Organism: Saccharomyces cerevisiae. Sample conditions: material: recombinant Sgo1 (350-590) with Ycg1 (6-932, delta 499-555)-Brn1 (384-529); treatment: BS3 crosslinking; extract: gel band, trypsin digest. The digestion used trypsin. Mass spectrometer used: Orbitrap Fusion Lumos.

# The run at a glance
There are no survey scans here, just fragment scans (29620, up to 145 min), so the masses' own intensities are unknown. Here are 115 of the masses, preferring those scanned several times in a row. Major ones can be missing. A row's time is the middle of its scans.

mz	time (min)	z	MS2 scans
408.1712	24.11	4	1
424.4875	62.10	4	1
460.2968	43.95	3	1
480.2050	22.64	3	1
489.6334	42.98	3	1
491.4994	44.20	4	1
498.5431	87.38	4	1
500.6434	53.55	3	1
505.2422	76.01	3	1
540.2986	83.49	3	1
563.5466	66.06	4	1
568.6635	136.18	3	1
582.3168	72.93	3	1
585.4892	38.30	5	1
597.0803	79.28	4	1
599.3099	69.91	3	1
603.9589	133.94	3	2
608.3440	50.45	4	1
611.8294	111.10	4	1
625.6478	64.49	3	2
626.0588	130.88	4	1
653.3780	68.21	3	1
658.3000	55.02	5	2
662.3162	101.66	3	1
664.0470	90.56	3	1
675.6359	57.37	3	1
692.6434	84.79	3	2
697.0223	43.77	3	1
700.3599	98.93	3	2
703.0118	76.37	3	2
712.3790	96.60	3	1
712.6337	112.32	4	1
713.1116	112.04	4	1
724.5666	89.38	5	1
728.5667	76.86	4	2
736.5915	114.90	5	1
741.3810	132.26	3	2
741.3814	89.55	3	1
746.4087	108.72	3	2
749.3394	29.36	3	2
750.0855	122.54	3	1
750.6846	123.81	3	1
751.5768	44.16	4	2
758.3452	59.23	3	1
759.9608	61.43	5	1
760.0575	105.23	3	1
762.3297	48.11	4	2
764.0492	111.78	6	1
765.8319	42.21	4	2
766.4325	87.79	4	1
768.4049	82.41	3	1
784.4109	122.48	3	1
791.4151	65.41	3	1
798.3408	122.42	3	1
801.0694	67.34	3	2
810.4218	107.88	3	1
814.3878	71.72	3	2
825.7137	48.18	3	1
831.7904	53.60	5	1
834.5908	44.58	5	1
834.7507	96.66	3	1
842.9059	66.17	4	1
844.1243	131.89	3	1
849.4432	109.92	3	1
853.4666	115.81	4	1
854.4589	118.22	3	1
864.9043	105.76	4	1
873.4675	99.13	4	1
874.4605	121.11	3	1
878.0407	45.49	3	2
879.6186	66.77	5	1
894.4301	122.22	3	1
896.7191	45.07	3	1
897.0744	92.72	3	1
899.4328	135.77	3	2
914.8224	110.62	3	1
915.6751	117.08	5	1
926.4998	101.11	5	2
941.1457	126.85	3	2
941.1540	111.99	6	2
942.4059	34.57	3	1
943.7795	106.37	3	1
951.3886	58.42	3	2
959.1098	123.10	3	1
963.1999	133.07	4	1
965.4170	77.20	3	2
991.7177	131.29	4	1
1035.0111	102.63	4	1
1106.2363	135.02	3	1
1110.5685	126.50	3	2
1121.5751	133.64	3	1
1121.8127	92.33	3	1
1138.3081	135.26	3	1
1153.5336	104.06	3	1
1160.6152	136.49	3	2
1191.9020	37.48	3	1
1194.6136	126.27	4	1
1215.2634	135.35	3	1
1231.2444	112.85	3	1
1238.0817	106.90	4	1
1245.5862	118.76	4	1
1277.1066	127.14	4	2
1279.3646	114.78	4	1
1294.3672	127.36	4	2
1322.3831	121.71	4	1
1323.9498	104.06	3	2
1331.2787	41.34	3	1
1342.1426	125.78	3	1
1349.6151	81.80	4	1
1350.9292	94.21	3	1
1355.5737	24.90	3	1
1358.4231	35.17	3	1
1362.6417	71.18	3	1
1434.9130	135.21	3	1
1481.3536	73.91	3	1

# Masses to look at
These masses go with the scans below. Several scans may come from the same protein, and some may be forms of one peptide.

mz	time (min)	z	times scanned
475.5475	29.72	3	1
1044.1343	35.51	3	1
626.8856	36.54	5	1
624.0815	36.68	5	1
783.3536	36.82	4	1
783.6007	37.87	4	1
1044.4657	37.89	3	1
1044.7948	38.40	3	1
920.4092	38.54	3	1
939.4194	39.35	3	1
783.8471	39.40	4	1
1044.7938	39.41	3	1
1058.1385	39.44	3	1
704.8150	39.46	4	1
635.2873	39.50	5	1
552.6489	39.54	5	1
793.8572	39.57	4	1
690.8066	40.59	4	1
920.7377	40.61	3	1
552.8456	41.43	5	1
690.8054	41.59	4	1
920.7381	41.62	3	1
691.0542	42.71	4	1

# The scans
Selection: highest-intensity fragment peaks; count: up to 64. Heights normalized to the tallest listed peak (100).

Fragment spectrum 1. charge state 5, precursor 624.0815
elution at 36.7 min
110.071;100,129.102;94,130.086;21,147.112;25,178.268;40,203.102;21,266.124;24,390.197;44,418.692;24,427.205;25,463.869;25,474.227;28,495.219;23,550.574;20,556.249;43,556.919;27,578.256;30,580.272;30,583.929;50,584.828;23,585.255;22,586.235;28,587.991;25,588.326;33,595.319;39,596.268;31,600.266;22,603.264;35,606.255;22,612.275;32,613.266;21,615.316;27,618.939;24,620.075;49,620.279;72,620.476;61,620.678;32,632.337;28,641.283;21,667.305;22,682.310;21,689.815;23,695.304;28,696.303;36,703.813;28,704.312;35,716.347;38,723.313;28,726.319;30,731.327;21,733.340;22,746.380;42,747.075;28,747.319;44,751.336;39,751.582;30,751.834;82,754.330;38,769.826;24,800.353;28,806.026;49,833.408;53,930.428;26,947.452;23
Marked peaks:
y1: 147.11
y3: 390.20
y5: 632.34
y6: 746.38
y7: 833.41
y8: 947.45
y13++: 733.34
b4: 474.23
b5: 603.26
b6: 716.35
b7++: 427.21
b12++: 703.81
y1-H2O: 129.10
y1-NH3: 130.09
y5-NH3: 615.32
y8-NH3: 930.43
b5-H2O: 585.26
b5-NH3: 586.24
b7-NH3++: 418.69
b12-NH3++: 695.30
b13-H2O++: 751.34
b13-NH3++: 751.83
prec-H2O^5: 620.28
prec-NH3^5: 620.48
int. TT: 203.10
int. DEIH: 495.22
Imm-H: 110.07
prec-NH3^5 isotope: 620.68
b12++ isotope: 704.31
Leading candidate: KTEDEIHEDTAHLMTTSNN(+0.98)NSNNKNEK as its M+1 isotope
Probability correct: 0.55
Not ruled out: KTEDEIHEDTAHLMTTSN(+0.98)NNSNNKNEK as its M+1 isotope (confidence 0.30); something else (confidence 0.15)

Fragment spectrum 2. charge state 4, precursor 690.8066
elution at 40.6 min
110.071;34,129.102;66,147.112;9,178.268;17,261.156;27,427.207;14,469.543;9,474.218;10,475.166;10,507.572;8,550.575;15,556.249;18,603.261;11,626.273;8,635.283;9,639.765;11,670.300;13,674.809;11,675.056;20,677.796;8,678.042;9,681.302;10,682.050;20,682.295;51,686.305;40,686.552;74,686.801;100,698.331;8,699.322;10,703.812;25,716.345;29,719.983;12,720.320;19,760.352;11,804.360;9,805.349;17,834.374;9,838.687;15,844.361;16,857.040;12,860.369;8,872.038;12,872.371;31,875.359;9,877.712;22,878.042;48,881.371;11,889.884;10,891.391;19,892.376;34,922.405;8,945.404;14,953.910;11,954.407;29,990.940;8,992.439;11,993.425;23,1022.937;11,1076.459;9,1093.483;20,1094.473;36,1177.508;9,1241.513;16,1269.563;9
Marked peaks:
y1: 147.11
y2: 261.16
y7: 805.35
y8: 892.38
y9: 993.43
y10: 1094.47
y11: 1241.51
y12++: 677.80
y16++: 889.88
y17++: 954.41
y18++: 1022.94
y18+++: 682.30
y19+++: 719.98
y22+++: 844.36
y23+++: 878.04
b4: 474.22
b5: 603.26
b6: 716.35
b7++: 427.21
b11: 1269.56
b11++: 635.28
b12++: 703.81
b12+++: 469.54
b13++: 760.35
b14+++: 556.25
b23+++: 872.04
y1-H2O: 129.10
y8-NH3: 875.36
y10-H2O: 1076.46
y11-CH4SO: 1177.51
y16-NH3++: 881.37
y17-CH4SO++: 922.41
y17-H2O++: 945.40
y18-CH4SO++: 990.94
b6-H2O: 698.33
b6-NH3: 699.32
b11-H2O++: 626.27
prec-CH4SO++++: 674.81
prec-H2O++++: 686.31
prec-NH3++++: 686.55
int. TEDE: 475.17
Imm-H: 110.07
prec-CH4SO++++ isotope: 675.06
prec-NH3++++ isotope: 686.80
y19+++ isotope: 720.32
b23+++ isotope: 872.37
Leading candidate: KTEDEIHEDTAHLM(+15.99)TTSNNNSN(+0.98)NK
Probability correct: 0.30
Not ruled out: KTEDEIHEDTAHLM(+15.99)TTSNNN(+0.98)SNNK (confidence 0.25); KTEDEIHEDTAHLM(+15.99)TTSNN(+0.98)NSNNK (confidence 0.25); KTEDEIHEDTAHLM(+15.99)TTSN(+0.98)NNSNNK (confidence 0.15)
Same sequence; the site is what is uncertain.

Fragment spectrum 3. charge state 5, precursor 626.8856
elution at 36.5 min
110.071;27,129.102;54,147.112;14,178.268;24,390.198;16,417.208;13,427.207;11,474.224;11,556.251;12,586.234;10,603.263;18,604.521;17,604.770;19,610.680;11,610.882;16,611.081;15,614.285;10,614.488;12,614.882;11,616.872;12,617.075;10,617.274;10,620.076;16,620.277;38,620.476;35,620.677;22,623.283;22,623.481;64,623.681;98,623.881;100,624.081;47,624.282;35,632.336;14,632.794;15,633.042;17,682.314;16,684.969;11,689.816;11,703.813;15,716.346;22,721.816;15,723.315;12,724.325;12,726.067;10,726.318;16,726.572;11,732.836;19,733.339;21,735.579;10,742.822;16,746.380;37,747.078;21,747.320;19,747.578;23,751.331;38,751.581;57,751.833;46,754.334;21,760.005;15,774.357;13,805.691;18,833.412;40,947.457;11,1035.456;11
Marked peaks:
y1: 147.11
y3: 390.20
y5: 632.34
y6: 746.38
y7: 833.41
y7++: 417.21
y8: 947.46
y12++: 682.31
y13++: 732.84
y20+++: 760.01
y21+++: 805.69
b4: 474.22
b5: 603.26
b6: 716.35
b7++: 427.21
b12++: 703.81
b14+++: 556.25
b18++: 1035.46
y1-H2O: 129.10
y13-NH3++: 724.33
b5-NH3: 586.23
prec-H2O^5: 623.28
prec-NH3^5: 623.48
Imm-H: 110.07
prec-NH3^5 isotope: 623.68
prec-NH3^5 2nd isotope: 623.88
prec-NH3^5 3rd isotope: 624.08
y13++ isotope: 733.34
Leading candidate: KTEDEIHEDTAHLM(+15.99)TTSNNNSNNKNEK
Probability correct: 0.99

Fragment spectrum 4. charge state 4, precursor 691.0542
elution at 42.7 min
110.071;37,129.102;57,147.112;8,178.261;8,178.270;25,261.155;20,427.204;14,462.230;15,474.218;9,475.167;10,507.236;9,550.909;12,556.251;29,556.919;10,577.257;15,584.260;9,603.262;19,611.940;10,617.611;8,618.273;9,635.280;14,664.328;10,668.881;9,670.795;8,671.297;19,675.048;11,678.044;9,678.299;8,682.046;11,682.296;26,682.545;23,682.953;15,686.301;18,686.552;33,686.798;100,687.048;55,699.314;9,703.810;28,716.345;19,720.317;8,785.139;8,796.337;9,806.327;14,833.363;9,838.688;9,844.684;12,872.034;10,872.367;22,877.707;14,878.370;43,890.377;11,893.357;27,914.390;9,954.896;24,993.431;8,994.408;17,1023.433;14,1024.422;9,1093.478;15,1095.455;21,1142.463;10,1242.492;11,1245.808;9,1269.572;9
Against scan 3, the neutral mass is about 369.20 Da lighter. The peaks in common include scan 3's b4, b5, b6, b7++, b12++, b14+++ and y1.
Marked peaks:
y1: 147.11
y2: 261.16
y4: 462.23
y5: 577.26
y7: 806.33
y8: 893.36
y9: 994.41
y10: 1095.46
y11: 1242.49
y12++: 678.30
y16++: 890.38
y17++: 954.90
y18++: 1023.43
y19+++: 720.32
y22+++: 844.68
y23+++: 878.37
b4: 474.22
b5: 603.26
b6: 716.35
b7++: 427.20
b11: 1269.57
b11++: 635.28
b12++: 703.81
b13+++: 507.24
b14+++: 556.25
b21+++: 796.34
b23+++: 872.37
y1-H2O: 129.10
b6-NH3: 699.31
prec-CH4SO++++: 675.05
prec-H2O++++: 686.55
prec-NH3++++: 686.80
int. TEDE: 475.17
Imm-H: 110.07
prec-NH3++++ isotope: 687.05
Leading candidate: KTEDEIHEDTAHLM(+15.99)TTSNN(+0.98)N(+0.98)SNNK
Probability correct: 0.60
Not ruled out: KTEDEIHEDTAHLM(+15.99)TTSN(+0.98)NN(+0.98)SNNK (confidence 0.30)
Same sequence; the site is what is uncertain.

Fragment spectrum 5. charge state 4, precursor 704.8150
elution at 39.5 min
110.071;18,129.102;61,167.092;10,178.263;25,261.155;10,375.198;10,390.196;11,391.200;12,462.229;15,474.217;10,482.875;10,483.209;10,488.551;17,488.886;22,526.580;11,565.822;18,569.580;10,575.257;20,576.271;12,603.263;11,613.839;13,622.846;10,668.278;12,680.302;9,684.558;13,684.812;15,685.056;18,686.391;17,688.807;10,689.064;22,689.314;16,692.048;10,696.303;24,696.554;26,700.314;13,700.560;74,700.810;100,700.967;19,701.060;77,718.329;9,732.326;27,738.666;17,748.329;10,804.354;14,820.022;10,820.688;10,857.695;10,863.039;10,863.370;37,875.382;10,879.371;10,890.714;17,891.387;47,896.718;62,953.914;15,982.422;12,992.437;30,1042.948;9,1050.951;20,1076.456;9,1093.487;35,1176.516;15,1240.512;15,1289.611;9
Marked peaks:
y2: 261.16
y3: 375.20
y4: 462.23
y5: 576.27
y7: 804.35
y8: 891.39
y9: 992.44
y10: 1093.49
y11: 1240.51
y17++: 982.42
y18++: 1050.95
y18+++: 700.97
y19+++: 738.67
y21+++: 820.02
y22+++: 863.04
y23+++: 896.72
b4: 474.22
b5: 603.26
b12++: 732.33
b12+++: 488.55
b14+++: 575.26
b23+++: 890.71
y1-H2O: 129.10
y10-NH3: 1076.46
y11-CH4SO: 1176.52
y12-CH4SO: 1289.61
b8-NH3++: 483.21
prec-H2O++++: 700.31
prec-NH3++++: 700.56
Imm-H: 110.07
b12+++ isotope: 488.89
prec-NH3++++ isotope: 700.81
prec-NH3++++ 2nd isotope: 701.06
Leading candidate: KTEDEIHEDTAH(+57.02)LM(+15.99)TTSNNNSNNK
Probability correct: 0.30
Not ruled out: KTEDEIH(+57.02)EDTAHLM(+15.99)TTSNNNSNNK (confidence 0.25); KTEDEIHED(+57.02)TAHLM(+15.99)TTSNNNSNNK (confidence 0.10); KTEDEIHE(+57.02)DTAHLM(+15.99)TTSNNNSNNK (confidence 0.10); something else (confidence 0.25)
Same sequence; the site is what is uncertain.

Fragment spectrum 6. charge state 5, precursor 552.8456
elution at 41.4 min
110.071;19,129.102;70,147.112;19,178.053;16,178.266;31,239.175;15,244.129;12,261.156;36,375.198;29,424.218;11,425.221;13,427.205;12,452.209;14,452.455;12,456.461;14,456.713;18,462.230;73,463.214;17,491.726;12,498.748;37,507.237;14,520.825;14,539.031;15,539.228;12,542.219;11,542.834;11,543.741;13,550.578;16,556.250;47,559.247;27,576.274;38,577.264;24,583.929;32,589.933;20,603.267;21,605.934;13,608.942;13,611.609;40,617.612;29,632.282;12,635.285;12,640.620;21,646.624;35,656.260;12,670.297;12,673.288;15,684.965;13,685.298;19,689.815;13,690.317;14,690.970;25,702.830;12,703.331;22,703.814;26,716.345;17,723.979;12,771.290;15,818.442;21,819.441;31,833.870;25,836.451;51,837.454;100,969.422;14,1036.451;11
Against scan 3, this peptide measures about 370.20 Da lighter. Recurring here: scan 3's b5, b6, b7++, b12++, b14+++ and y1.
Marked peaks:
y1: 147.11
y2: 261.16
y3: 375.20
y4: 462.23
y5: 576.27
y6: 690.32
b5: 603.27
b6: 716.35
b7++: 427.21
b8++: 491.73
b11++: 635.29
b12++: 703.81
b13+++: 507.24
b14++: 833.87
b14+++: 556.25
b15+++: 589.93
b18+++: 690.97
y1-H2O: 129.10
y2-NH3: 244.13
y5-NH3: 559.25
y6-NH3: 673.29
y10-NH3++: 539.23
b17-H2O++: 969.42
Imm-H: 110.07
Leading candidate: KTEDEIHEDTAHLM(+15.99)TTSN(+0.98)NNSNNK
Probability correct: 0.85
Not ruled out: something else (confidence 0.15)

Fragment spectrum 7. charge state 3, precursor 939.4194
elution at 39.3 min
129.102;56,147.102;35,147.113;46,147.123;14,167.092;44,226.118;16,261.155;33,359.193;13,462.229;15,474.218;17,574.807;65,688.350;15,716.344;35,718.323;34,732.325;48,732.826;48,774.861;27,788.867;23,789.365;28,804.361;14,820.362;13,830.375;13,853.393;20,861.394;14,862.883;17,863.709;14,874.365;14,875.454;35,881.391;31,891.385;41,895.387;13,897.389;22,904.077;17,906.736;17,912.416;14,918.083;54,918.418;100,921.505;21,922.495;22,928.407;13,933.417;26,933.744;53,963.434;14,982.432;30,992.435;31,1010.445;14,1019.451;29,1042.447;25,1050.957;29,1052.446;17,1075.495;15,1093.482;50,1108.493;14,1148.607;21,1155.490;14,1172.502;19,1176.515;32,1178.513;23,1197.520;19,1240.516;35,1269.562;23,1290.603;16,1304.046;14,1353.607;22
Compared with scan 6, the neutral mass is about 56.04 Da heavier. The peaks in common include scan 6's b6, y1, y2 and y4.
Marked peaks:
y1: 147.11
y2: 261.16
y4: 462.23
y7: 804.36
y8: 891.39
y9: 992.44
y10: 1093.48
y11: 1240.52
y12: 1353.61
y18++: 1050.96
b3: 359.19
b4: 474.22
b6: 716.34
b7: 853.39
b8: 982.43
b11: 1269.56
b12++: 732.33
b13++: 788.87
b16++: 963.43
y1-H2O: 129.10
y8-NH3: 874.37
y10-H2O: 1075.50
y11-CH4SO: 1176.52
y18-NH3++: 1042.45
a6: 688.35
prec-CH4SO+++: 918.08
prec-H2O+++: 933.42
prec-NH3+++: 933.74
b12++ isotope: 732.83
b13++ isotope: 789.37
prec-CH4SO+++ isotope: 918.42
Leading candidate: KTEDEIHEDTAH(+57.02)LM(+15.99)TTSNNNSNNK
Probability correct: 0.65
Not ruled out: something else (confidence 0.35)

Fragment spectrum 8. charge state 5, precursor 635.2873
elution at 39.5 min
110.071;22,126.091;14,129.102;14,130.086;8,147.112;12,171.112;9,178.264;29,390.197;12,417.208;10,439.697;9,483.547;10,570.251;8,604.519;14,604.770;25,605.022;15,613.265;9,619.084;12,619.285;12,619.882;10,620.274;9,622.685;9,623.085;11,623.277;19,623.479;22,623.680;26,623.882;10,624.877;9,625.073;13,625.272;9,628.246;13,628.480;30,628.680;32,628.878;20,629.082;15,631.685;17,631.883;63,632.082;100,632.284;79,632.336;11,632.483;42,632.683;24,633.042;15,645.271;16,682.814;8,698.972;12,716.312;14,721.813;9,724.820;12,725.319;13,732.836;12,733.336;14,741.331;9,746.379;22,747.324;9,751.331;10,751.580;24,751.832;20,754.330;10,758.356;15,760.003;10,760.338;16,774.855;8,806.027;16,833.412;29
Marked peaks:
y1: 147.11
y3: 390.20
y5: 632.34
y6: 746.38
y7: 833.41
y7++: 417.21
y13++: 732.84
y20+++: 760.00
b1: 171.11
b5: 645.27
b6: 758.36
b9++: 570.25
b12++: 724.82
b12+++: 483.55
y1-H2O: 129.10
y1-NH3: 130.09
y11-NH3++: 623.28
b5-NH3: 628.25
b6-NH3: 741.33
b7-NH3++: 439.70
prec-H2O^5: 631.69
prec-NH3^5: 631.88
Imm-H: 110.07
prec-NH3^5 isotope: 632.08
prec-NH3^5 2nd isotope: 632.28
prec-NH3^5 3rd isotope: 632.48
b12++ isotope: 725.32
y13++ isotope: 733.34
y20+++ isotope: 760.34
Leading candidate: (+42.01)-KTEDEIHEDTAHLM(+15.99)TTSNNNSNNKNEK
Probability correct: 0.40
Not ruled out: something else (confidence 0.60)

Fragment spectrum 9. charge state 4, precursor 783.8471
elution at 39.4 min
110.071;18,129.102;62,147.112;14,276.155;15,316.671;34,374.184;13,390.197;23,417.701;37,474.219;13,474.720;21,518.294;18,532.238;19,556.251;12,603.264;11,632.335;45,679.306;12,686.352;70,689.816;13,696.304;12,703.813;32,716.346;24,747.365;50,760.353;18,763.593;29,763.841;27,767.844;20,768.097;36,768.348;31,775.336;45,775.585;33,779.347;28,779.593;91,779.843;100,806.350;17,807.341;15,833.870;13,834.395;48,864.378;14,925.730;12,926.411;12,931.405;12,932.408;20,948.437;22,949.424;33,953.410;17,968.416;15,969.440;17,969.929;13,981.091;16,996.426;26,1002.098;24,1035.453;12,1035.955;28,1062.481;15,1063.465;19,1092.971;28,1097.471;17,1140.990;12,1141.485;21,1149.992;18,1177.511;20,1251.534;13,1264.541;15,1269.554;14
Compared with scan 3, the neutral mass is about 1.97 Da heavier. The peaks in common include scan 3's b5, b6, b12++, b14+++, b18++, y1, y3 and y5. Shifted by that mass, divided by the ion's charge: that scan's y21+++ to 806.35.
Marked peaks:
y1: 147.11
y2: 276.16
y3: 390.20
y4: 518.29
y5: 632.34
y5++: 316.67
y6: 747.37
y6++: 374.18
y7: 834.40
y7++: 417.70
y8: 948.44
y8++: 474.72
y9: 1063.47
y9++: 532.24
y10: 1177.51
y11: 1264.54
y14++: 807.34
y16++: 932.41
y18+++: 679.31
y21+++: 806.35
y25+++: 968.42
y26+++: 1002.10
b4: 474.22
b5: 603.26
b6: 716.35
b9: 1097.47
b11: 1269.55
b12++: 703.81
b13++: 760.35
b14++: 833.87
b14+++: 556.25
b18++: 1035.45
b19++: 1092.97
b20++: 1149.99
y1-H2O: 129.10
y8-NH3: 931.41
y14-CH4SO++: 775.34
b11-H2O: 1251.53
b16-NH3++: 926.41
b17-H2O++: 969.44
b17-NH3++: 969.93
b20-H2O++: 1140.99
b20-NH3++: 1141.49
prec-CH4SO++++: 767.84
prec-H2O++++: 779.35
prec-NH3++++: 779.59
Imm-H: 110.07
prec-CH4SO++++ isotope: 768.10
prec-CH4SO++++ 2nd isotope: 768.35
prec-NH3++++ isotope: 779.84
b18++ isotope: 1035.96
Leading candidate: KTEDEIHEDTAHLM(+15.99)TTSNN(+0.98)NSN(+0.98)NKNEK
Probability correct: 0.60
Not ruled out: KTEDEIHEDTAHLM(+15.99)TTSNNN(+0.98)SN(+0.98)NKNEK (confidence 0.20); KTEDEIHEDTAHLM(+15.99)TTSN(+0.98)NNSN(+0.98)NKNEK (confidence 0.15)
Same sequence; the site is what is uncertain.

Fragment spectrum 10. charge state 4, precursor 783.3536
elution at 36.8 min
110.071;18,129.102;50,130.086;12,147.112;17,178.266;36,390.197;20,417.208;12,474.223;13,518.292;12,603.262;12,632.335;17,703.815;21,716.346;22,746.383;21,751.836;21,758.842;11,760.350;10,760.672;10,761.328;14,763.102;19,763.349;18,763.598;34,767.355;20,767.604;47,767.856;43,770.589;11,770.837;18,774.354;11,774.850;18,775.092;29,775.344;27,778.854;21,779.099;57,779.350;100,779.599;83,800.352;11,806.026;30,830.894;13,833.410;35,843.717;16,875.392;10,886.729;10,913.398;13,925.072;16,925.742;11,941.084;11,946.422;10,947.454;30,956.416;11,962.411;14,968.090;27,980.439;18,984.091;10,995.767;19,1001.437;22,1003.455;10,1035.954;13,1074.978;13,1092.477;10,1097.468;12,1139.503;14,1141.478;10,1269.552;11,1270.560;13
The same neutral mass as scan 3, at another charge and at about the same time. Shared peaks include that scan's b12++, y1, y3, y5, y6, y7, y7++ and y8.
Marked peaks:
y1: 147.11
y3: 390.20
y4: 518.29
y5: 632.34
y6: 746.38
y7: 833.41
y7++: 417.21
y8: 947.45
y19++: 1074.98
y20++: 1139.50
y26+++: 1001.44
b4: 474.22
b5: 603.26
b6: 716.35
b9: 1097.47
b11: 1269.55
b12++: 703.82
b13++: 760.35
b19++: 1092.48
y1-H2O: 129.10
y1-NH3: 130.09
b13-NH3++: 751.84
b15-H2O++: 875.39
prec-CH4SO++++: 767.36
prec-H2O++++: 778.85
prec-NH3++++: 779.10
Imm-H: 110.07
prec-CH4SO++++ isotope: 767.60
prec-CH4SO++++ 2nd isotope: 767.86
prec-NH3++++ isotope: 779.35
prec-NH3++++ 2nd isotope: 779.60
b11 isotope: 1270.56
Leading candidate: KTEDEIHEDTAHLM(+15.99)TTSNNNSNNKNEK
Probability correct: 0.99

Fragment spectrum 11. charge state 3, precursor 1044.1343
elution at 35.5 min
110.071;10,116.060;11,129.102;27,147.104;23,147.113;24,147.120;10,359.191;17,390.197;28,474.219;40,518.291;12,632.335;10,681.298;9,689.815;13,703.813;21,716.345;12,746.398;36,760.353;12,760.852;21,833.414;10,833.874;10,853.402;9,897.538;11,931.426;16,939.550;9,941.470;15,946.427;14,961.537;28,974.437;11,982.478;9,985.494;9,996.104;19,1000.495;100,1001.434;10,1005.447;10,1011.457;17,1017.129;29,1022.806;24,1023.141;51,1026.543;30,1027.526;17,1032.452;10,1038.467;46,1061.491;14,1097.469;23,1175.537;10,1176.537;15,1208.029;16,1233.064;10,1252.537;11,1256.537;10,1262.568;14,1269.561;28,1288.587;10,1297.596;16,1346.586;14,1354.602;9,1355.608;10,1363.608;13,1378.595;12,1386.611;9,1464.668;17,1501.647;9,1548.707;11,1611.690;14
The same neutral mass as scan 10, in a different charge state. The peaks in common include scan 10's b12++, b13++, y1, y3, y4, y5, y7 and y26+++.
Marked peaks:
y1: 147.11
y3: 390.20
y4: 518.29
y5: 632.34
y7: 833.41
y9: 1061.49
y10: 1175.54
y11: 1262.57
y12: 1363.61
y13: 1464.67
y14: 1611.69
y16++: 931.43
y21++: 1208.03
y24++: 1386.61
y26++: 1501.65
y26+++: 1001.43
b3: 359.19
b4: 474.22
b6: 716.35
b7: 853.40
b9: 1097.47
b11: 1269.56
b12++: 703.81
b13++: 760.35
b14++: 833.87
y1-H2O: 129.10
y12-NH3: 1346.59
y24-CH4SO++: 1354.60
b11-NH3: 1252.54
prec-CH4SO+++: 1022.81
prec-NH3+++: 1038.47
Imm-H: 110.07
b13++ isotope: 760.85
prec-CH4SO+++ isotope: 1023.14
y10 isotope: 1176.54
Leading candidate: KTEDEIHEDTAHLM(+15.99)TTSNNNSNNKNEK
Probability correct: 0.99

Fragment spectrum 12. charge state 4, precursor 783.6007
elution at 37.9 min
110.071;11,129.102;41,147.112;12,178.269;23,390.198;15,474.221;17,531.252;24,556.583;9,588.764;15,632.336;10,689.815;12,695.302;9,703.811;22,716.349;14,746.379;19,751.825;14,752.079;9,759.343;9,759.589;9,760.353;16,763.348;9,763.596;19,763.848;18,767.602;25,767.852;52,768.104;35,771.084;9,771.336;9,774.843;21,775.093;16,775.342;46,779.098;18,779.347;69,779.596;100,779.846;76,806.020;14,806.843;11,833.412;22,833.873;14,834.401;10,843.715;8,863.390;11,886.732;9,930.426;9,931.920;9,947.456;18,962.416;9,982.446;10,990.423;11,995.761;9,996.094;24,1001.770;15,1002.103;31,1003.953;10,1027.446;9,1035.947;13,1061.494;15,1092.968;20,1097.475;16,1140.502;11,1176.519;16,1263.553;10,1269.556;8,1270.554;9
Against scan 3, the neutral mass is about 0.98 Da heavier. Recurring here: scan 3's b6, b12++, y1, y3, y5, y6, y7 and y8. Shifted by that mass, divided by the ion's charge: scan 3's b18++ to 1035.95, y21+++ to 806.02.
Marked peaks:
y1: 147.11
y3: 390.20
y5: 632.34
y6: 746.38
y7: 833.41
y8: 947.46
y9: 1061.49
y9++: 531.25
y10: 1176.52
y10++: 588.76
y11: 1263.55
y14++: 806.84
y15++: 863.39
y16++: 931.92
y21+++: 806.02
y22+++: 843.72
y23+++: 886.73
y26+++: 1001.77
b4: 474.22
b6: 716.35
b8: 982.45
b9: 1097.48
b11: 1269.56
b12++: 703.81
b13++: 760.35
b14++: 833.87
b18++: 1035.95
b19++: 1092.97
b26+++: 995.76
y1-H2O: 129.10
y8-NH3: 930.43
y14-CH4SO++: 774.84
b12-NH3++: 695.30
b18-NH3++: 1027.45
prec-CH4SO++++: 767.60
prec-H2O++++: 779.10
prec-NH3++++: 779.35
Imm-H: 110.07
prec-CH4SO++++ isotope: 767.85
prec-CH4SO++++ 2nd isotope: 768.10
prec-NH3++++ isotope: 779.60
prec-NH3++++ 2nd isotope: 779.85
b26+++ isotope: 996.09
y26+++ isotope: 1002.10
b11 isotope: 1270.55
Leading candidate: KTEDEIHEDTAHLM(+15.99)TTSN(+0.98)NNSNNKNEK
Probability correct: 0.98

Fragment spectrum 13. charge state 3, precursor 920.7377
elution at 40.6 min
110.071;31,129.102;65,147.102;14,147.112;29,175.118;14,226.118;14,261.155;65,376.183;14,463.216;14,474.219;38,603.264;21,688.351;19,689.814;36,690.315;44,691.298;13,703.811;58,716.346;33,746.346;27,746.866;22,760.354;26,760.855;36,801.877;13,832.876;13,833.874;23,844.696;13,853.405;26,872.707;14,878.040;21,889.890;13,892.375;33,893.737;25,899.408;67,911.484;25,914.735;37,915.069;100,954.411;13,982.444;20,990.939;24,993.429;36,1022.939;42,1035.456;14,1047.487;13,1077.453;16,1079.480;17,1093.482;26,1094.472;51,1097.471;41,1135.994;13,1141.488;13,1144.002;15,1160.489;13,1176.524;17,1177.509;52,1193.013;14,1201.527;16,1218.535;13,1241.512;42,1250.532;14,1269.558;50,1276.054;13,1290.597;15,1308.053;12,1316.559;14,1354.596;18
The same neutral mass as scan 6, at another charge. A modification may sit on another residue here, which would move the fragments between the two sites. Recurring here: scan 6's b5, b6, b12++, b14++, y1 and y2.
Marked peaks:
y1: 147.11
y2: 261.16
y3: 376.18
y4: 463.22
y6: 691.30
y8: 892.38
y9: 993.43
y10: 1094.47
y11: 1241.51
y12: 1354.60
y16++: 889.89
y17++: 954.41
y18++: 1022.94
y19++: 1079.48
y20++: 1144.00
y21++: 1201.53
y23++: 1316.56
y23+++: 878.04
b4: 474.22
b5: 603.26
b6: 716.35
b7: 853.41
b8: 982.44
b9: 1097.47
b11: 1269.56
b12++: 703.81
b13++: 760.35
b14++: 833.87
b18++: 1035.46
b21++: 1193.01
b22++: 1250.53
y1-H2O: 129.10
y10-NH3: 1077.45
y11-CH4SO: 1177.51
y12-CH4SO: 1290.60
y18-CH4SO++: 990.94
y23-NH3++: 1308.05
a6: 688.35
prec-CH4SO+++: 899.41
prec-H2O+++: 914.74
prec-NH3+++: 915.07
Imm-H: 110.07
b13++ isotope: 760.86
Leading candidate: KTEDEIHEDTAHLM(+15.99)TTSNNNSN(+0.98)NK
Probability correct: 0.95

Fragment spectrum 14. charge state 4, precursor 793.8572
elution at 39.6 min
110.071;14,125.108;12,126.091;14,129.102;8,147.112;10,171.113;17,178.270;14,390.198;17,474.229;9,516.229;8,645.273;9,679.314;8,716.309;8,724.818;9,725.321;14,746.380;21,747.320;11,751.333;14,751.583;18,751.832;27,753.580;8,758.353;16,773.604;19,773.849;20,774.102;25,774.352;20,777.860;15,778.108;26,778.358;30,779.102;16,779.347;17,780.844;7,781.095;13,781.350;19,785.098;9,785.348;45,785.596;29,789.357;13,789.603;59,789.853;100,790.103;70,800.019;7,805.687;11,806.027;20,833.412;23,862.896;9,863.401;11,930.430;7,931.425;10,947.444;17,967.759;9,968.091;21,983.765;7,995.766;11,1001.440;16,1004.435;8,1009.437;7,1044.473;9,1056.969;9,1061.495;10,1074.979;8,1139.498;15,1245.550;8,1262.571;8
Relative to scan 3, the neutral mass is about 42.01 Da heavier. The peaks in common include scan 3's y1, y3, y6, y7, y8 and y21+++. Moved by the same mass, divided by the ion's charge: that scan's b4 to 516.23, b5 to 645.27, b6 to 758.35, b12++ to 724.82.
Marked peaks:
y1: 147.11
y3: 390.20
y6: 746.38
y7: 833.41
y8: 947.44
y8++: 474.23
y9: 1061.50
y11: 1262.57
y15++: 862.90
y16++: 931.43
y19++: 1074.98
y21+++: 805.69
y25+++: 967.76
y26+++: 1001.44
y26++++: 751.33
b1: 171.11
b4: 516.23
b5: 645.27
b6: 758.35
b12++: 724.82
b13++: 781.35
b26+++: 1009.44
y1-H2O: 129.10
y8-NH3: 930.43
y9-NH3: 1044.47
y11-NH3: 1245.55
b12-NH3++: 716.31
prec-CH4SO++++: 777.86
prec-H2O++++: 789.36
prec-NH3++++: 789.60
Imm-H: 110.07
b12++ isotope: 725.32
y26++++ isotope: 751.58
y26++++ 2nd isotope: 751.83
prec-CH4SO++++ isotope: 778.11
prec-CH4SO++++ 2nd isotope: 778.36
prec-NH3++++ isotope: 789.85
prec-NH3++++ 2nd isotope: 790.10
y21+++ isotope: 806.03
y15++ isotope: 863.40
y25+++ isotope: 968.09
Leading candidate: (+42.01)-KTEDEIHEDTAHLM(+15.99)TTSNNNSNNKNEK
Probability correct: 0.85
Not ruled out: something else (confidence 0.15)

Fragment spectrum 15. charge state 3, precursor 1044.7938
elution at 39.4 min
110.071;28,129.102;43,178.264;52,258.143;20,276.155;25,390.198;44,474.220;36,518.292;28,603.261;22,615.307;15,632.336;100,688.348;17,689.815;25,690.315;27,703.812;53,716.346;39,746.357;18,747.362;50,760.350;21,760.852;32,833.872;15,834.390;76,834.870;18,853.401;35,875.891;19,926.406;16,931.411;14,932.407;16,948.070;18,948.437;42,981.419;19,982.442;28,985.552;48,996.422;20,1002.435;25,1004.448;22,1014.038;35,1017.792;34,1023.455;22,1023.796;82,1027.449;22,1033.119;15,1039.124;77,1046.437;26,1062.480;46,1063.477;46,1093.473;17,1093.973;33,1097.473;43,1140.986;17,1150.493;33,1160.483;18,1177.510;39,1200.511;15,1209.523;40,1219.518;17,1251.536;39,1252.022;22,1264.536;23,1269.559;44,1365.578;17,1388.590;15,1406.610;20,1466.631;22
Against scan 12, the neutral mass is about 0.99 Da heavier. The peaks in common include that scan's b8, b9, b11, b12++, b13++, b14++, y3 and y5. Shifted by that mass: that scan's y6 to 747.36, y7 to 834.39, y8 to 948.44, y10 to 1177.51, y11 to 1264.54.
Marked peaks:
y2: 276.16
y3: 390.20
y4: 518.29
y5: 632.34
y6: 747.36
y7: 834.39
y8: 948.44
y10: 1177.51
y11: 1264.54
y12: 1365.58
y13: 1466.63
y16++: 932.41
b4: 474.22
b5: 603.26
b6: 716.35
b7: 853.40
b8: 982.44
b9: 1097.47
b11: 1269.56
b12: 1406.61
b12++: 703.81
b13++: 760.35
b14++: 833.87
y1-H2O: 129.10
y2-H2O: 258.14
y5-NH3: 615.31
y8-NH3: 931.41
y9-NH3: 1046.44
y10-NH3: 1160.48
y21-NH3++: 1200.51
b11-H2O: 1251.54
b15-NH3++: 875.89
b16-NH3++: 926.41
b20-H2O++: 1140.99
a6: 688.35
prec-CH4SO+++: 1023.46
prec-NH3+++: 1039.12
Imm-H: 110.07
b13++ isotope: 760.85
Leading candidate: KTEDEIHEDTAHLM(+15.99)TTSNN(+0.98)NSN(+0.98)NKNEK
Probability correct: 0.60
Not ruled out: KTEDEIHEDTAHLM(+15.99)TTSN(+0.98)NNSN(+0.98)NKNEK (confidence 0.25); KTEDEIHEDTAHLM(+15.99)TTSNNN(+0.98)SN(+0.98)NKNEK (confidence 0.05)
Same sequence; the site is what is uncertain.

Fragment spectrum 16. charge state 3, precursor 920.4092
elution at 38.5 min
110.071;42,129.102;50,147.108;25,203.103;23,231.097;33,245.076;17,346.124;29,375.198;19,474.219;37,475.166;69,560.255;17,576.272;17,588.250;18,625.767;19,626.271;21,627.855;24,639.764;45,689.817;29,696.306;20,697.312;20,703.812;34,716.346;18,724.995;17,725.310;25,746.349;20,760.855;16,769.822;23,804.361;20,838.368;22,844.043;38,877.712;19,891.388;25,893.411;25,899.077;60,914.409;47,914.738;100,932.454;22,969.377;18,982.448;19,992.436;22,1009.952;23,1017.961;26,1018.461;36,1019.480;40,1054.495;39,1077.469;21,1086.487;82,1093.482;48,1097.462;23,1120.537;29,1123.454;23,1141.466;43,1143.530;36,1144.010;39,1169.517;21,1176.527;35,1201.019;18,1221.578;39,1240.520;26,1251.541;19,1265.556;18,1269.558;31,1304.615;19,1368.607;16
Marked peaks: no ion series assigned
Leading candidate: unidentified

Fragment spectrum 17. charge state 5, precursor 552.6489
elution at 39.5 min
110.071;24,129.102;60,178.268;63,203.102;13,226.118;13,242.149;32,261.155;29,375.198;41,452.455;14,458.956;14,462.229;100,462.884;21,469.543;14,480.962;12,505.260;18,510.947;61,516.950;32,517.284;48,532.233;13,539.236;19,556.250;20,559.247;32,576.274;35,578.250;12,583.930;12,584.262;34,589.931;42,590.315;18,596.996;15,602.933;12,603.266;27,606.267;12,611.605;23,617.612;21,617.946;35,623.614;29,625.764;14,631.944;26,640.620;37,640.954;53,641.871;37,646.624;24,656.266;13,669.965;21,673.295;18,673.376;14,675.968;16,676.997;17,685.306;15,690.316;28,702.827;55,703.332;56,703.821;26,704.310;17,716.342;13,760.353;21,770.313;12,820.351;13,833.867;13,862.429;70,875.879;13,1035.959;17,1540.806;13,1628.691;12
Compared with scan 13, this peptide measures about 0.98 Da lighter. Shared peaks include that scan's b5, b6, b13++, b14++ and y2. Shifted by that mass: that scan's y3 to 375.20, y4 to 462.23, y6 to 690.32.
Marked peaks:
y2: 261.16
y3: 375.20
y4: 462.23
y5: 576.27
y6: 690.32
b5: 603.27
b6: 716.34
b12+++: 469.54
b13++: 760.35
b14++: 833.87
b14+++: 556.25
b15+++: 589.93
b16+++: 623.61
y1-H2O: 129.10
y5-NH3: 559.25
y6-NH3: 673.30
b15-NH3++: 875.88
Imm-H: 110.07
Leading candidate: KTEDEIHEDTAHLM(+15.99)TTSNNNSNNK
Probability correct: 0.99

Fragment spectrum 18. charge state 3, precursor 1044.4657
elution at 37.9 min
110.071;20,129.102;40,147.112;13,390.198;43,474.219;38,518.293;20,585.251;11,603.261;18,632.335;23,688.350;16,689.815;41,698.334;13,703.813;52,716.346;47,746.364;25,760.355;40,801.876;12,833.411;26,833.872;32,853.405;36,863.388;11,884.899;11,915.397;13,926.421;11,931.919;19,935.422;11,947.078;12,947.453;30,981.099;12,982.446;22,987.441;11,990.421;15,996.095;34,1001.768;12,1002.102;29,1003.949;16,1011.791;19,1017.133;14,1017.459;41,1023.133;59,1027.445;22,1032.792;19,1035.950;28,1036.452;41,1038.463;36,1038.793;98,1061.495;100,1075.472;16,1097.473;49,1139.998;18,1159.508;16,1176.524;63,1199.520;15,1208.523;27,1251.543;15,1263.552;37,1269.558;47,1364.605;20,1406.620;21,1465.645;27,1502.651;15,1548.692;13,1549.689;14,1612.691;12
Same neutral mass as scan 12, in a different charge state and at about the same time. The peaks in common include scan 12's y7, y8, y9, y10, y11, y15++, y16++ and y26+++.
Marked peaks:
y1: 147.11
y3: 390.20
y4: 518.29
y5: 632.34
y7: 833.41
y8: 947.45
y9: 1061.50
y10: 1176.52
y11: 1263.55
y12: 1364.61
y13: 1465.65
y14: 1612.69
y15++: 863.39
y16++: 931.92
y19++: 1075.47
y20++: 1140.00
y21++: 1208.52
y26+++: 1001.77
b4: 474.22
b5: 603.26
b6: 716.35
b7: 853.41
b8: 982.45
b9: 1097.47
b11: 1269.56
b12: 1406.62
b12++: 703.81
b13++: 760.36
b14++: 833.87
b18++: 1035.95
y1-H2O: 129.10
y14-CH4SO: 1548.69
y21-H2O++: 1199.52
b5-H2O: 585.25
b6-H2O: 698.33
b11-H2O: 1251.54
b18-NH3++: 1027.45
a6: 688.35
prec-CH4SO+++: 1023.13
prec-H2O+++: 1038.46
prec-NH3+++: 1038.79
Imm-H: 110.07
y26+++ isotope: 1002.10
b18++ isotope: 1036.45
y14-CH4SO isotope: 1549.69
Leading candidate: KTEDEIHEDTAHLM(+15.99)TTSN(+0.98)NNSNNKNEK
Probability correct: 0.98

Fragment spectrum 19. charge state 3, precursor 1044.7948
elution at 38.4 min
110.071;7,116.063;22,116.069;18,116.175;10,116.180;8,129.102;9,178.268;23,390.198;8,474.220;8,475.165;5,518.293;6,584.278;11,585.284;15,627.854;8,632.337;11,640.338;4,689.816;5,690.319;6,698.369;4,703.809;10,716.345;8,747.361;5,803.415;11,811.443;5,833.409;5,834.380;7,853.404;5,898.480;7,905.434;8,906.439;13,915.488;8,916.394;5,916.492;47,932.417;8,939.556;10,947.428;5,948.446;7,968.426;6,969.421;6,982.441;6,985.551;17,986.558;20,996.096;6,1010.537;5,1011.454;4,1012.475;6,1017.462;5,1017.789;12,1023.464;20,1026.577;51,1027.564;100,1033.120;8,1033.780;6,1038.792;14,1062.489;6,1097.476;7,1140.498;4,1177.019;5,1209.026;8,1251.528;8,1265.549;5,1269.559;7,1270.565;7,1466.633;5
Marked peaks:
y3: 390.20
y4: 518.29
y5: 632.34
y6: 747.36
y7: 834.38
y8: 948.45
y9: 1062.49
y13: 1466.63
y16++: 932.42
y20++: 1140.50
y21++: 1209.03
y22++: 1265.55
b4: 474.22
b6: 716.35
b7: 853.40
b8: 982.44
b9: 1097.48
b11: 1269.56
b12++: 703.81
y1-H2O: 129.10
y21-CH4SO++: 1177.02
b11-H2O: 1251.53
b17-H2O++: 969.42
prec-CH4SO+++: 1023.46
prec-H2O+++: 1038.79
int. TEDE: 475.17
Imm-H: 110.07
b11 isotope: 1270.57
Leading candidate: KTEDEIHEDTAHLM(+15.99)TTSN(+0.98)NNSN(+0.98)NKNEK
Probability correct: 0.40
Not ruled out: KTEDEIHEDTAHLM(+15.99)TTSN(+0.98)NN(+0.98)SNNKNEK (confidence 0.25); KTEDEIHEDTAHLM(+15.99)TTSNN(+0.98)NSN(+0.98)NKNEK (confidence 0.10); KTEDEIHEDTAHLM(+15.99)TTSNN(+0.98)N(+0.98)SNNKNEK (confidence 0.05); something else (confidence 0.20)
Same sequence; the site is what is uncertain.

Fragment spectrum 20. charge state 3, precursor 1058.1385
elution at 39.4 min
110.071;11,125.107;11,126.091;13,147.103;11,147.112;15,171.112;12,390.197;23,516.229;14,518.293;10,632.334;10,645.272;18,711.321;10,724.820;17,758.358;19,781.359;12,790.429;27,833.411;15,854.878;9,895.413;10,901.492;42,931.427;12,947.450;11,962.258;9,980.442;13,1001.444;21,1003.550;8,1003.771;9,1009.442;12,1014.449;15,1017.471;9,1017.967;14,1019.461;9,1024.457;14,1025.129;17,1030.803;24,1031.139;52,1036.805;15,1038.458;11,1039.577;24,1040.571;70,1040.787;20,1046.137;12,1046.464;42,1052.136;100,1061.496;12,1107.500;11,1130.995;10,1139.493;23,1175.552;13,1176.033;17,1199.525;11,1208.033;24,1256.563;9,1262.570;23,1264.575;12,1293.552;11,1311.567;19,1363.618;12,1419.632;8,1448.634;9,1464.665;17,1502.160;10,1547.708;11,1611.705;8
Same neutral mass as scan 14, in a different charge state and at about the same time. The peaks in common include scan 14's y1, y3, y7, y8, y9, y11, y16++ and y26+++.
Marked peaks:
y1: 147.11
y3: 390.20
y4: 518.29
y5: 632.33
y7: 833.41
y8: 947.45
y9: 1061.50
y11: 1262.57
y12: 1363.62
y13: 1464.67
y14: 1611.71
y16++: 931.43
y18++: 1017.47
y21++: 1208.03
y22++: 1264.58
y26+++: 1001.44
b1: 171.11
b4: 516.23
b5: 645.27
b6: 758.36
b7: 895.41
b8: 1024.46
b9: 1139.49
b11: 1311.57
b12: 1448.63
b12++: 724.82
b13++: 781.36
b14++: 854.88
y14-CH4SO: 1547.71
y20-NH3++: 1131.00
y21-CH4SO++: 1176.03
y21-NH3++: 1199.53
b11-H2O: 1293.55
prec-CH4SO+++: 1036.81
prec-H2O+++: 1052.14
Imm-H: 110.07
y18++ isotope: 1017.97
Leading candidate: (+42.01)-KTEDEIHEDTAHLM(+15.99)TTSNNNSNNKNEK
Probability correct: 0.90

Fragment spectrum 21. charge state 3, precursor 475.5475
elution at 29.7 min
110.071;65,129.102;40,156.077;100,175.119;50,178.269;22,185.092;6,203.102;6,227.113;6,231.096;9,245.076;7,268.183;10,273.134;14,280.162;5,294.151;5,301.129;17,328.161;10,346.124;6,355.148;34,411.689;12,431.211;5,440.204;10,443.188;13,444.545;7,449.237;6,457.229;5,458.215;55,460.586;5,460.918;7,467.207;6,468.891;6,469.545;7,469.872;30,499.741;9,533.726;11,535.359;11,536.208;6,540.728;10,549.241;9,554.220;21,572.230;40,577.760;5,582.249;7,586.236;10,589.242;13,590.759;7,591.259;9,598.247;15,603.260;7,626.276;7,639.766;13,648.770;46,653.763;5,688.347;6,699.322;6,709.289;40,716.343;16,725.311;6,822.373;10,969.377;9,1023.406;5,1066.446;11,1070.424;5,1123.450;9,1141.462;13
Against scan 11, the neutral mass is about 1705.76 Da lighter. Recurring here: that scan's b6. Moved by the same mass, divided by the ion's charge: scan 11's y21++ to 355.15 (y6++ here), y24++ to 533.73 (y9++ here), y26++ to 648.77 (y11++ here).
Marked peaks:
y1: 156.08
y2: 227.11
y3: 328.16
y4: 443.19
y5: 572.23
y6: 709.29
y6++: 355.15
y7: 822.37
y7++: 411.69
y9: 1066.45
y9++: 533.73
y10++: 598.25
y11++: 648.77
b5: 603.26
b6: 716.34
b9++: 549.24
y5-H2O: 554.22
y8-H2O++: 467.21
y10-H2O++: 589.24
y11-H2O++: 639.77
b5-NH3: 586.24
b6-NH3: 699.32
b9-NH3++: 540.73
b10-H2O++: 590.76
b11-H2O++: 626.28
a6: 688.35
prec-H2O+++: 469.55
prec-NH3+++: 469.87
int. TE-CO: 203.10
int. TE: 231.10
int. ED: 245.08
int. TED: 346.12
Imm-H: 110.07
b10-H2O++ isotope: 591.26
Leading candidate: KTEDEIHEDTAH
Probability correct: 0.99

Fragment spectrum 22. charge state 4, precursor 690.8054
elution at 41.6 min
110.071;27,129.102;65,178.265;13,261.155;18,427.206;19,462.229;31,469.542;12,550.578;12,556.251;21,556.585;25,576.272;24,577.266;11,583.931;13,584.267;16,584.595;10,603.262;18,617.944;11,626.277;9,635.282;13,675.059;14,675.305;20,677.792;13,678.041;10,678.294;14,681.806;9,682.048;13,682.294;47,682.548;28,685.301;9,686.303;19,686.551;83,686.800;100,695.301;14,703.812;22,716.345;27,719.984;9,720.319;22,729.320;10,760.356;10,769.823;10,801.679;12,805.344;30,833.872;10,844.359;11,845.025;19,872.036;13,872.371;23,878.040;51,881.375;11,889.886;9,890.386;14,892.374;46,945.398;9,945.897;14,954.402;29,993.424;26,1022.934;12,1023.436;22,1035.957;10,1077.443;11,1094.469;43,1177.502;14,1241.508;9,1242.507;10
Marked peaks:
y2: 261.16
y4: 462.23
y5: 576.27
y7: 805.34
y8: 892.37
y9: 993.42
y10: 1094.47
y11: 1241.51
y12++: 677.79
y16++: 889.89
y17++: 954.40
y18++: 1022.93
y18+++: 682.29
y19+++: 719.98
y22+++: 844.36
y23+++: 878.04
b5: 603.26
b6: 716.35
b7++: 427.21
b11++: 635.28
b12++: 703.81
b12+++: 469.54
b13++: 760.36
b14++: 833.87
b14+++: 556.25
b23+++: 872.04
y1-H2O: 129.10
y10-NH3: 1077.44
y11-CH4SO: 1177.50
y16-NH3++: 881.38
y17-H2O++: 945.40
y17-NH3++: 945.90
b11-H2O++: 626.28
b12-NH3++: 695.30
prec-H2O++++: 686.30
prec-NH3++++: 686.55
Imm-H: 110.07
b14+++ isotope: 556.59
y12++ isotope: 678.29
prec-NH3++++ isotope: 686.80
y19+++ isotope: 720.32
b23+++ isotope: 872.37
y16++ isotope: 890.39
y18++ isotope: 1023.44
y11 isotope: 1242.51
Leading candidate: KTEDEIHEDTAHLM(+15.99)TTSNN(+0.98)NSNNK
Probability correct: 0.40
Not ruled out: KTEDEIHEDTAHLM(+15.99)TTSN(+0.98)NNSNNK (confidence 0.40); KTEDEIHEDTAHLM(+15.99)TTSNNN(+0.98)SNNK (confidence 0.15)
Same sequence; the site is what is uncertain.

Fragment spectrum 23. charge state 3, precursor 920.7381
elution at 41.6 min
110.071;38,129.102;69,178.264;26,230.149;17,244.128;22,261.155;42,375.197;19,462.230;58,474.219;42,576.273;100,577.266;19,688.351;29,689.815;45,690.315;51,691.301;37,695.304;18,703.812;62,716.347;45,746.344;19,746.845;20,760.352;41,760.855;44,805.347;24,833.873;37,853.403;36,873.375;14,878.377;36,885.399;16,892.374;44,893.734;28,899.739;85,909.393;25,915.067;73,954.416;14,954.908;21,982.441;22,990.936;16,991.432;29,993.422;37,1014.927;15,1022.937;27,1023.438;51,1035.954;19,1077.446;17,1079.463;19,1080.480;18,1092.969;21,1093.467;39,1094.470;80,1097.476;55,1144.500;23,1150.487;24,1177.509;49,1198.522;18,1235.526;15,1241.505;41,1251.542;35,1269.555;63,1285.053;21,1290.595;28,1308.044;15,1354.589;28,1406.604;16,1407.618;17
Same neutral mass as scan 6, in a different charge state and at about the same time. Recurring here: that scan's b6, b12++, b14++, y2, y3, y4, y5 and y6.
Marked peaks:
y2: 261.16
y3: 375.20
y4: 462.23
y5: 576.27
y6: 690.32
y7: 805.35
y8: 892.37
y9: 993.42
y10: 1094.47
y11: 1241.51
y12: 1354.59
y18++: 1022.94
b2: 230.15
b4: 474.22
b6: 716.35
b7: 853.40
b8: 982.44
b9: 1097.48
b10: 1198.52
b11: 1269.56
b12: 1406.60
b12++: 703.81
b13++: 760.35
b14++: 833.87
b18++: 1035.95
b19++: 1092.97
y1-H2O: 129.10
y2-NH3: 244.13
y10-NH3: 1077.45
y11-CH4SO: 1177.51
y12-CH4SO: 1290.60
y18-CH4SO++: 990.94
y23-NH3++: 1308.04
b11-H2O: 1251.54
b12-NH3++: 695.30
a6: 688.35
prec-NH3+++: 915.07
Imm-H: 110.07
b13++ isotope: 760.86
y18-CH4SO++ isotope: 991.43
y18++ isotope: 1023.44
b19++ isotope: 1093.47
b12 isotope: 1407.62
Leading candidate: KTEDEIHEDTAHLM(+15.99)TTSN(+0.98)NNSNNK
Probability correct: 0.70
Not ruled out: KTEDEIHEDTAHLM(+15.99)TTSNN(+0.98)NSNNK (confidence 0.25)
Same sequence; the site is what is uncertain.

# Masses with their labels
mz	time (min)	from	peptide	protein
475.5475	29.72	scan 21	KTEDEIHEDTAH	SGO1
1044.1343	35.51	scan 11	KTEDEIHEDTAHLM(+15.99)TTSNNNSNNKNEK	SGO1
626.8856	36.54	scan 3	KTEDEIHEDTAHLM(+15.99)TTSNNNSNNKNEK	SGO1
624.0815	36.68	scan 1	KTEDEIHEDTAHLMTTSNN(+0.98)NSNNKNEK as its M+1 isotope (uncertain)	SGO1
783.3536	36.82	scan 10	KTEDEIHEDTAHLM(+15.99)TTSNNNSNNKNEK	SGO1
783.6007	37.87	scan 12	KTEDEIHEDTAHLM(+15.99)TTSN(+0.98)NNSNNKNEK	SGO1
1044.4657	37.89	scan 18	KTEDEIHEDTAHLM(+15.99)TTSN(+0.98)NNSNNKNEK	SGO1
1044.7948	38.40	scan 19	KTEDEIHEDTAHLM(+15.99)TTSN(+0.98)NNSN(+0.98)NKNEK (site uncertain)	SGO1
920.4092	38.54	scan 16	unknown	-
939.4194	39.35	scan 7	KTEDEIHEDTAH(+57.02)LM(+15.99)TTSNNNSNNK (uncertain)	SGO1, if the peptide is right
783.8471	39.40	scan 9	KTEDEIHEDTAHLM(+15.99)TTSNN(+0.98)NSN(+0.98)NKNEK (site uncertain)	SGO1
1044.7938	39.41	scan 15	KTEDEIHEDTAHLM(+15.99)TTSNN(+0.98)NSN(+0.98)NKNEK (site uncertain)	SGO1
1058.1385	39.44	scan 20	(+42.01)-KTEDEIHEDTAHLM(+15.99)TTSNNNSNNKNEK	SGO1
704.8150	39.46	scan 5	KTEDEIHEDTAH(+57.02)LM(+15.99)TTSNNNSNNK (only a guess)	SGO1, if the peptide is right
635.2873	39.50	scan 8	(+42.01)-KTEDEIHEDTAHLM(+15.99)TTSNNNSNNKNEK (only a guess)	SGO1, if the peptide is right
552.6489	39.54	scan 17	KTEDEIHEDTAHLM(+15.99)TTSNNNSNNK	SGO1
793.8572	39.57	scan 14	(+42.01)-KTEDEIHEDTAHLM(+15.99)TTSNNNSNNKNEK	SGO1
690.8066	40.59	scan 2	KTEDEIHEDTAHLM(+15.99)TTSNNNSN(+0.98)NK (site uncertain)	SGO1
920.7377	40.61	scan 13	KTEDEIHEDTAHLM(+15.99)TTSNNNSN(+0.98)NK	SGO1
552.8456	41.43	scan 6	KTEDEIHEDTAHLM(+15.99)TTSN(+0.98)NNSNNK	SGO1
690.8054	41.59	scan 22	KTEDEIHEDTAHLM(+15.99)TTSNN(+0.98)NSNNK (site uncertain)	SGO1
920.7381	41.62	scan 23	KTEDEIHEDTAHLM(+15.99)TTSN(+0.98)NNSNNK (site uncertain)	SGO1
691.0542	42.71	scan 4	KTEDEIHEDTAHLM(+15.99)TTSNN(+0.98)N(+0.98)SNNK (site uncertain)	SGO1

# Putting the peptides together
- Scans 1, 2, 3, 4, 6, 9, 10, 11, 12, 13, 14, 15, 17, 18, 19, 20, 21, 22 and 23: 3 peptides of Shugoshin (SGO1, Q08490). These scans cover residues 449-475 of its 590 residues. Scans 5, 7 and 8 may belong here too.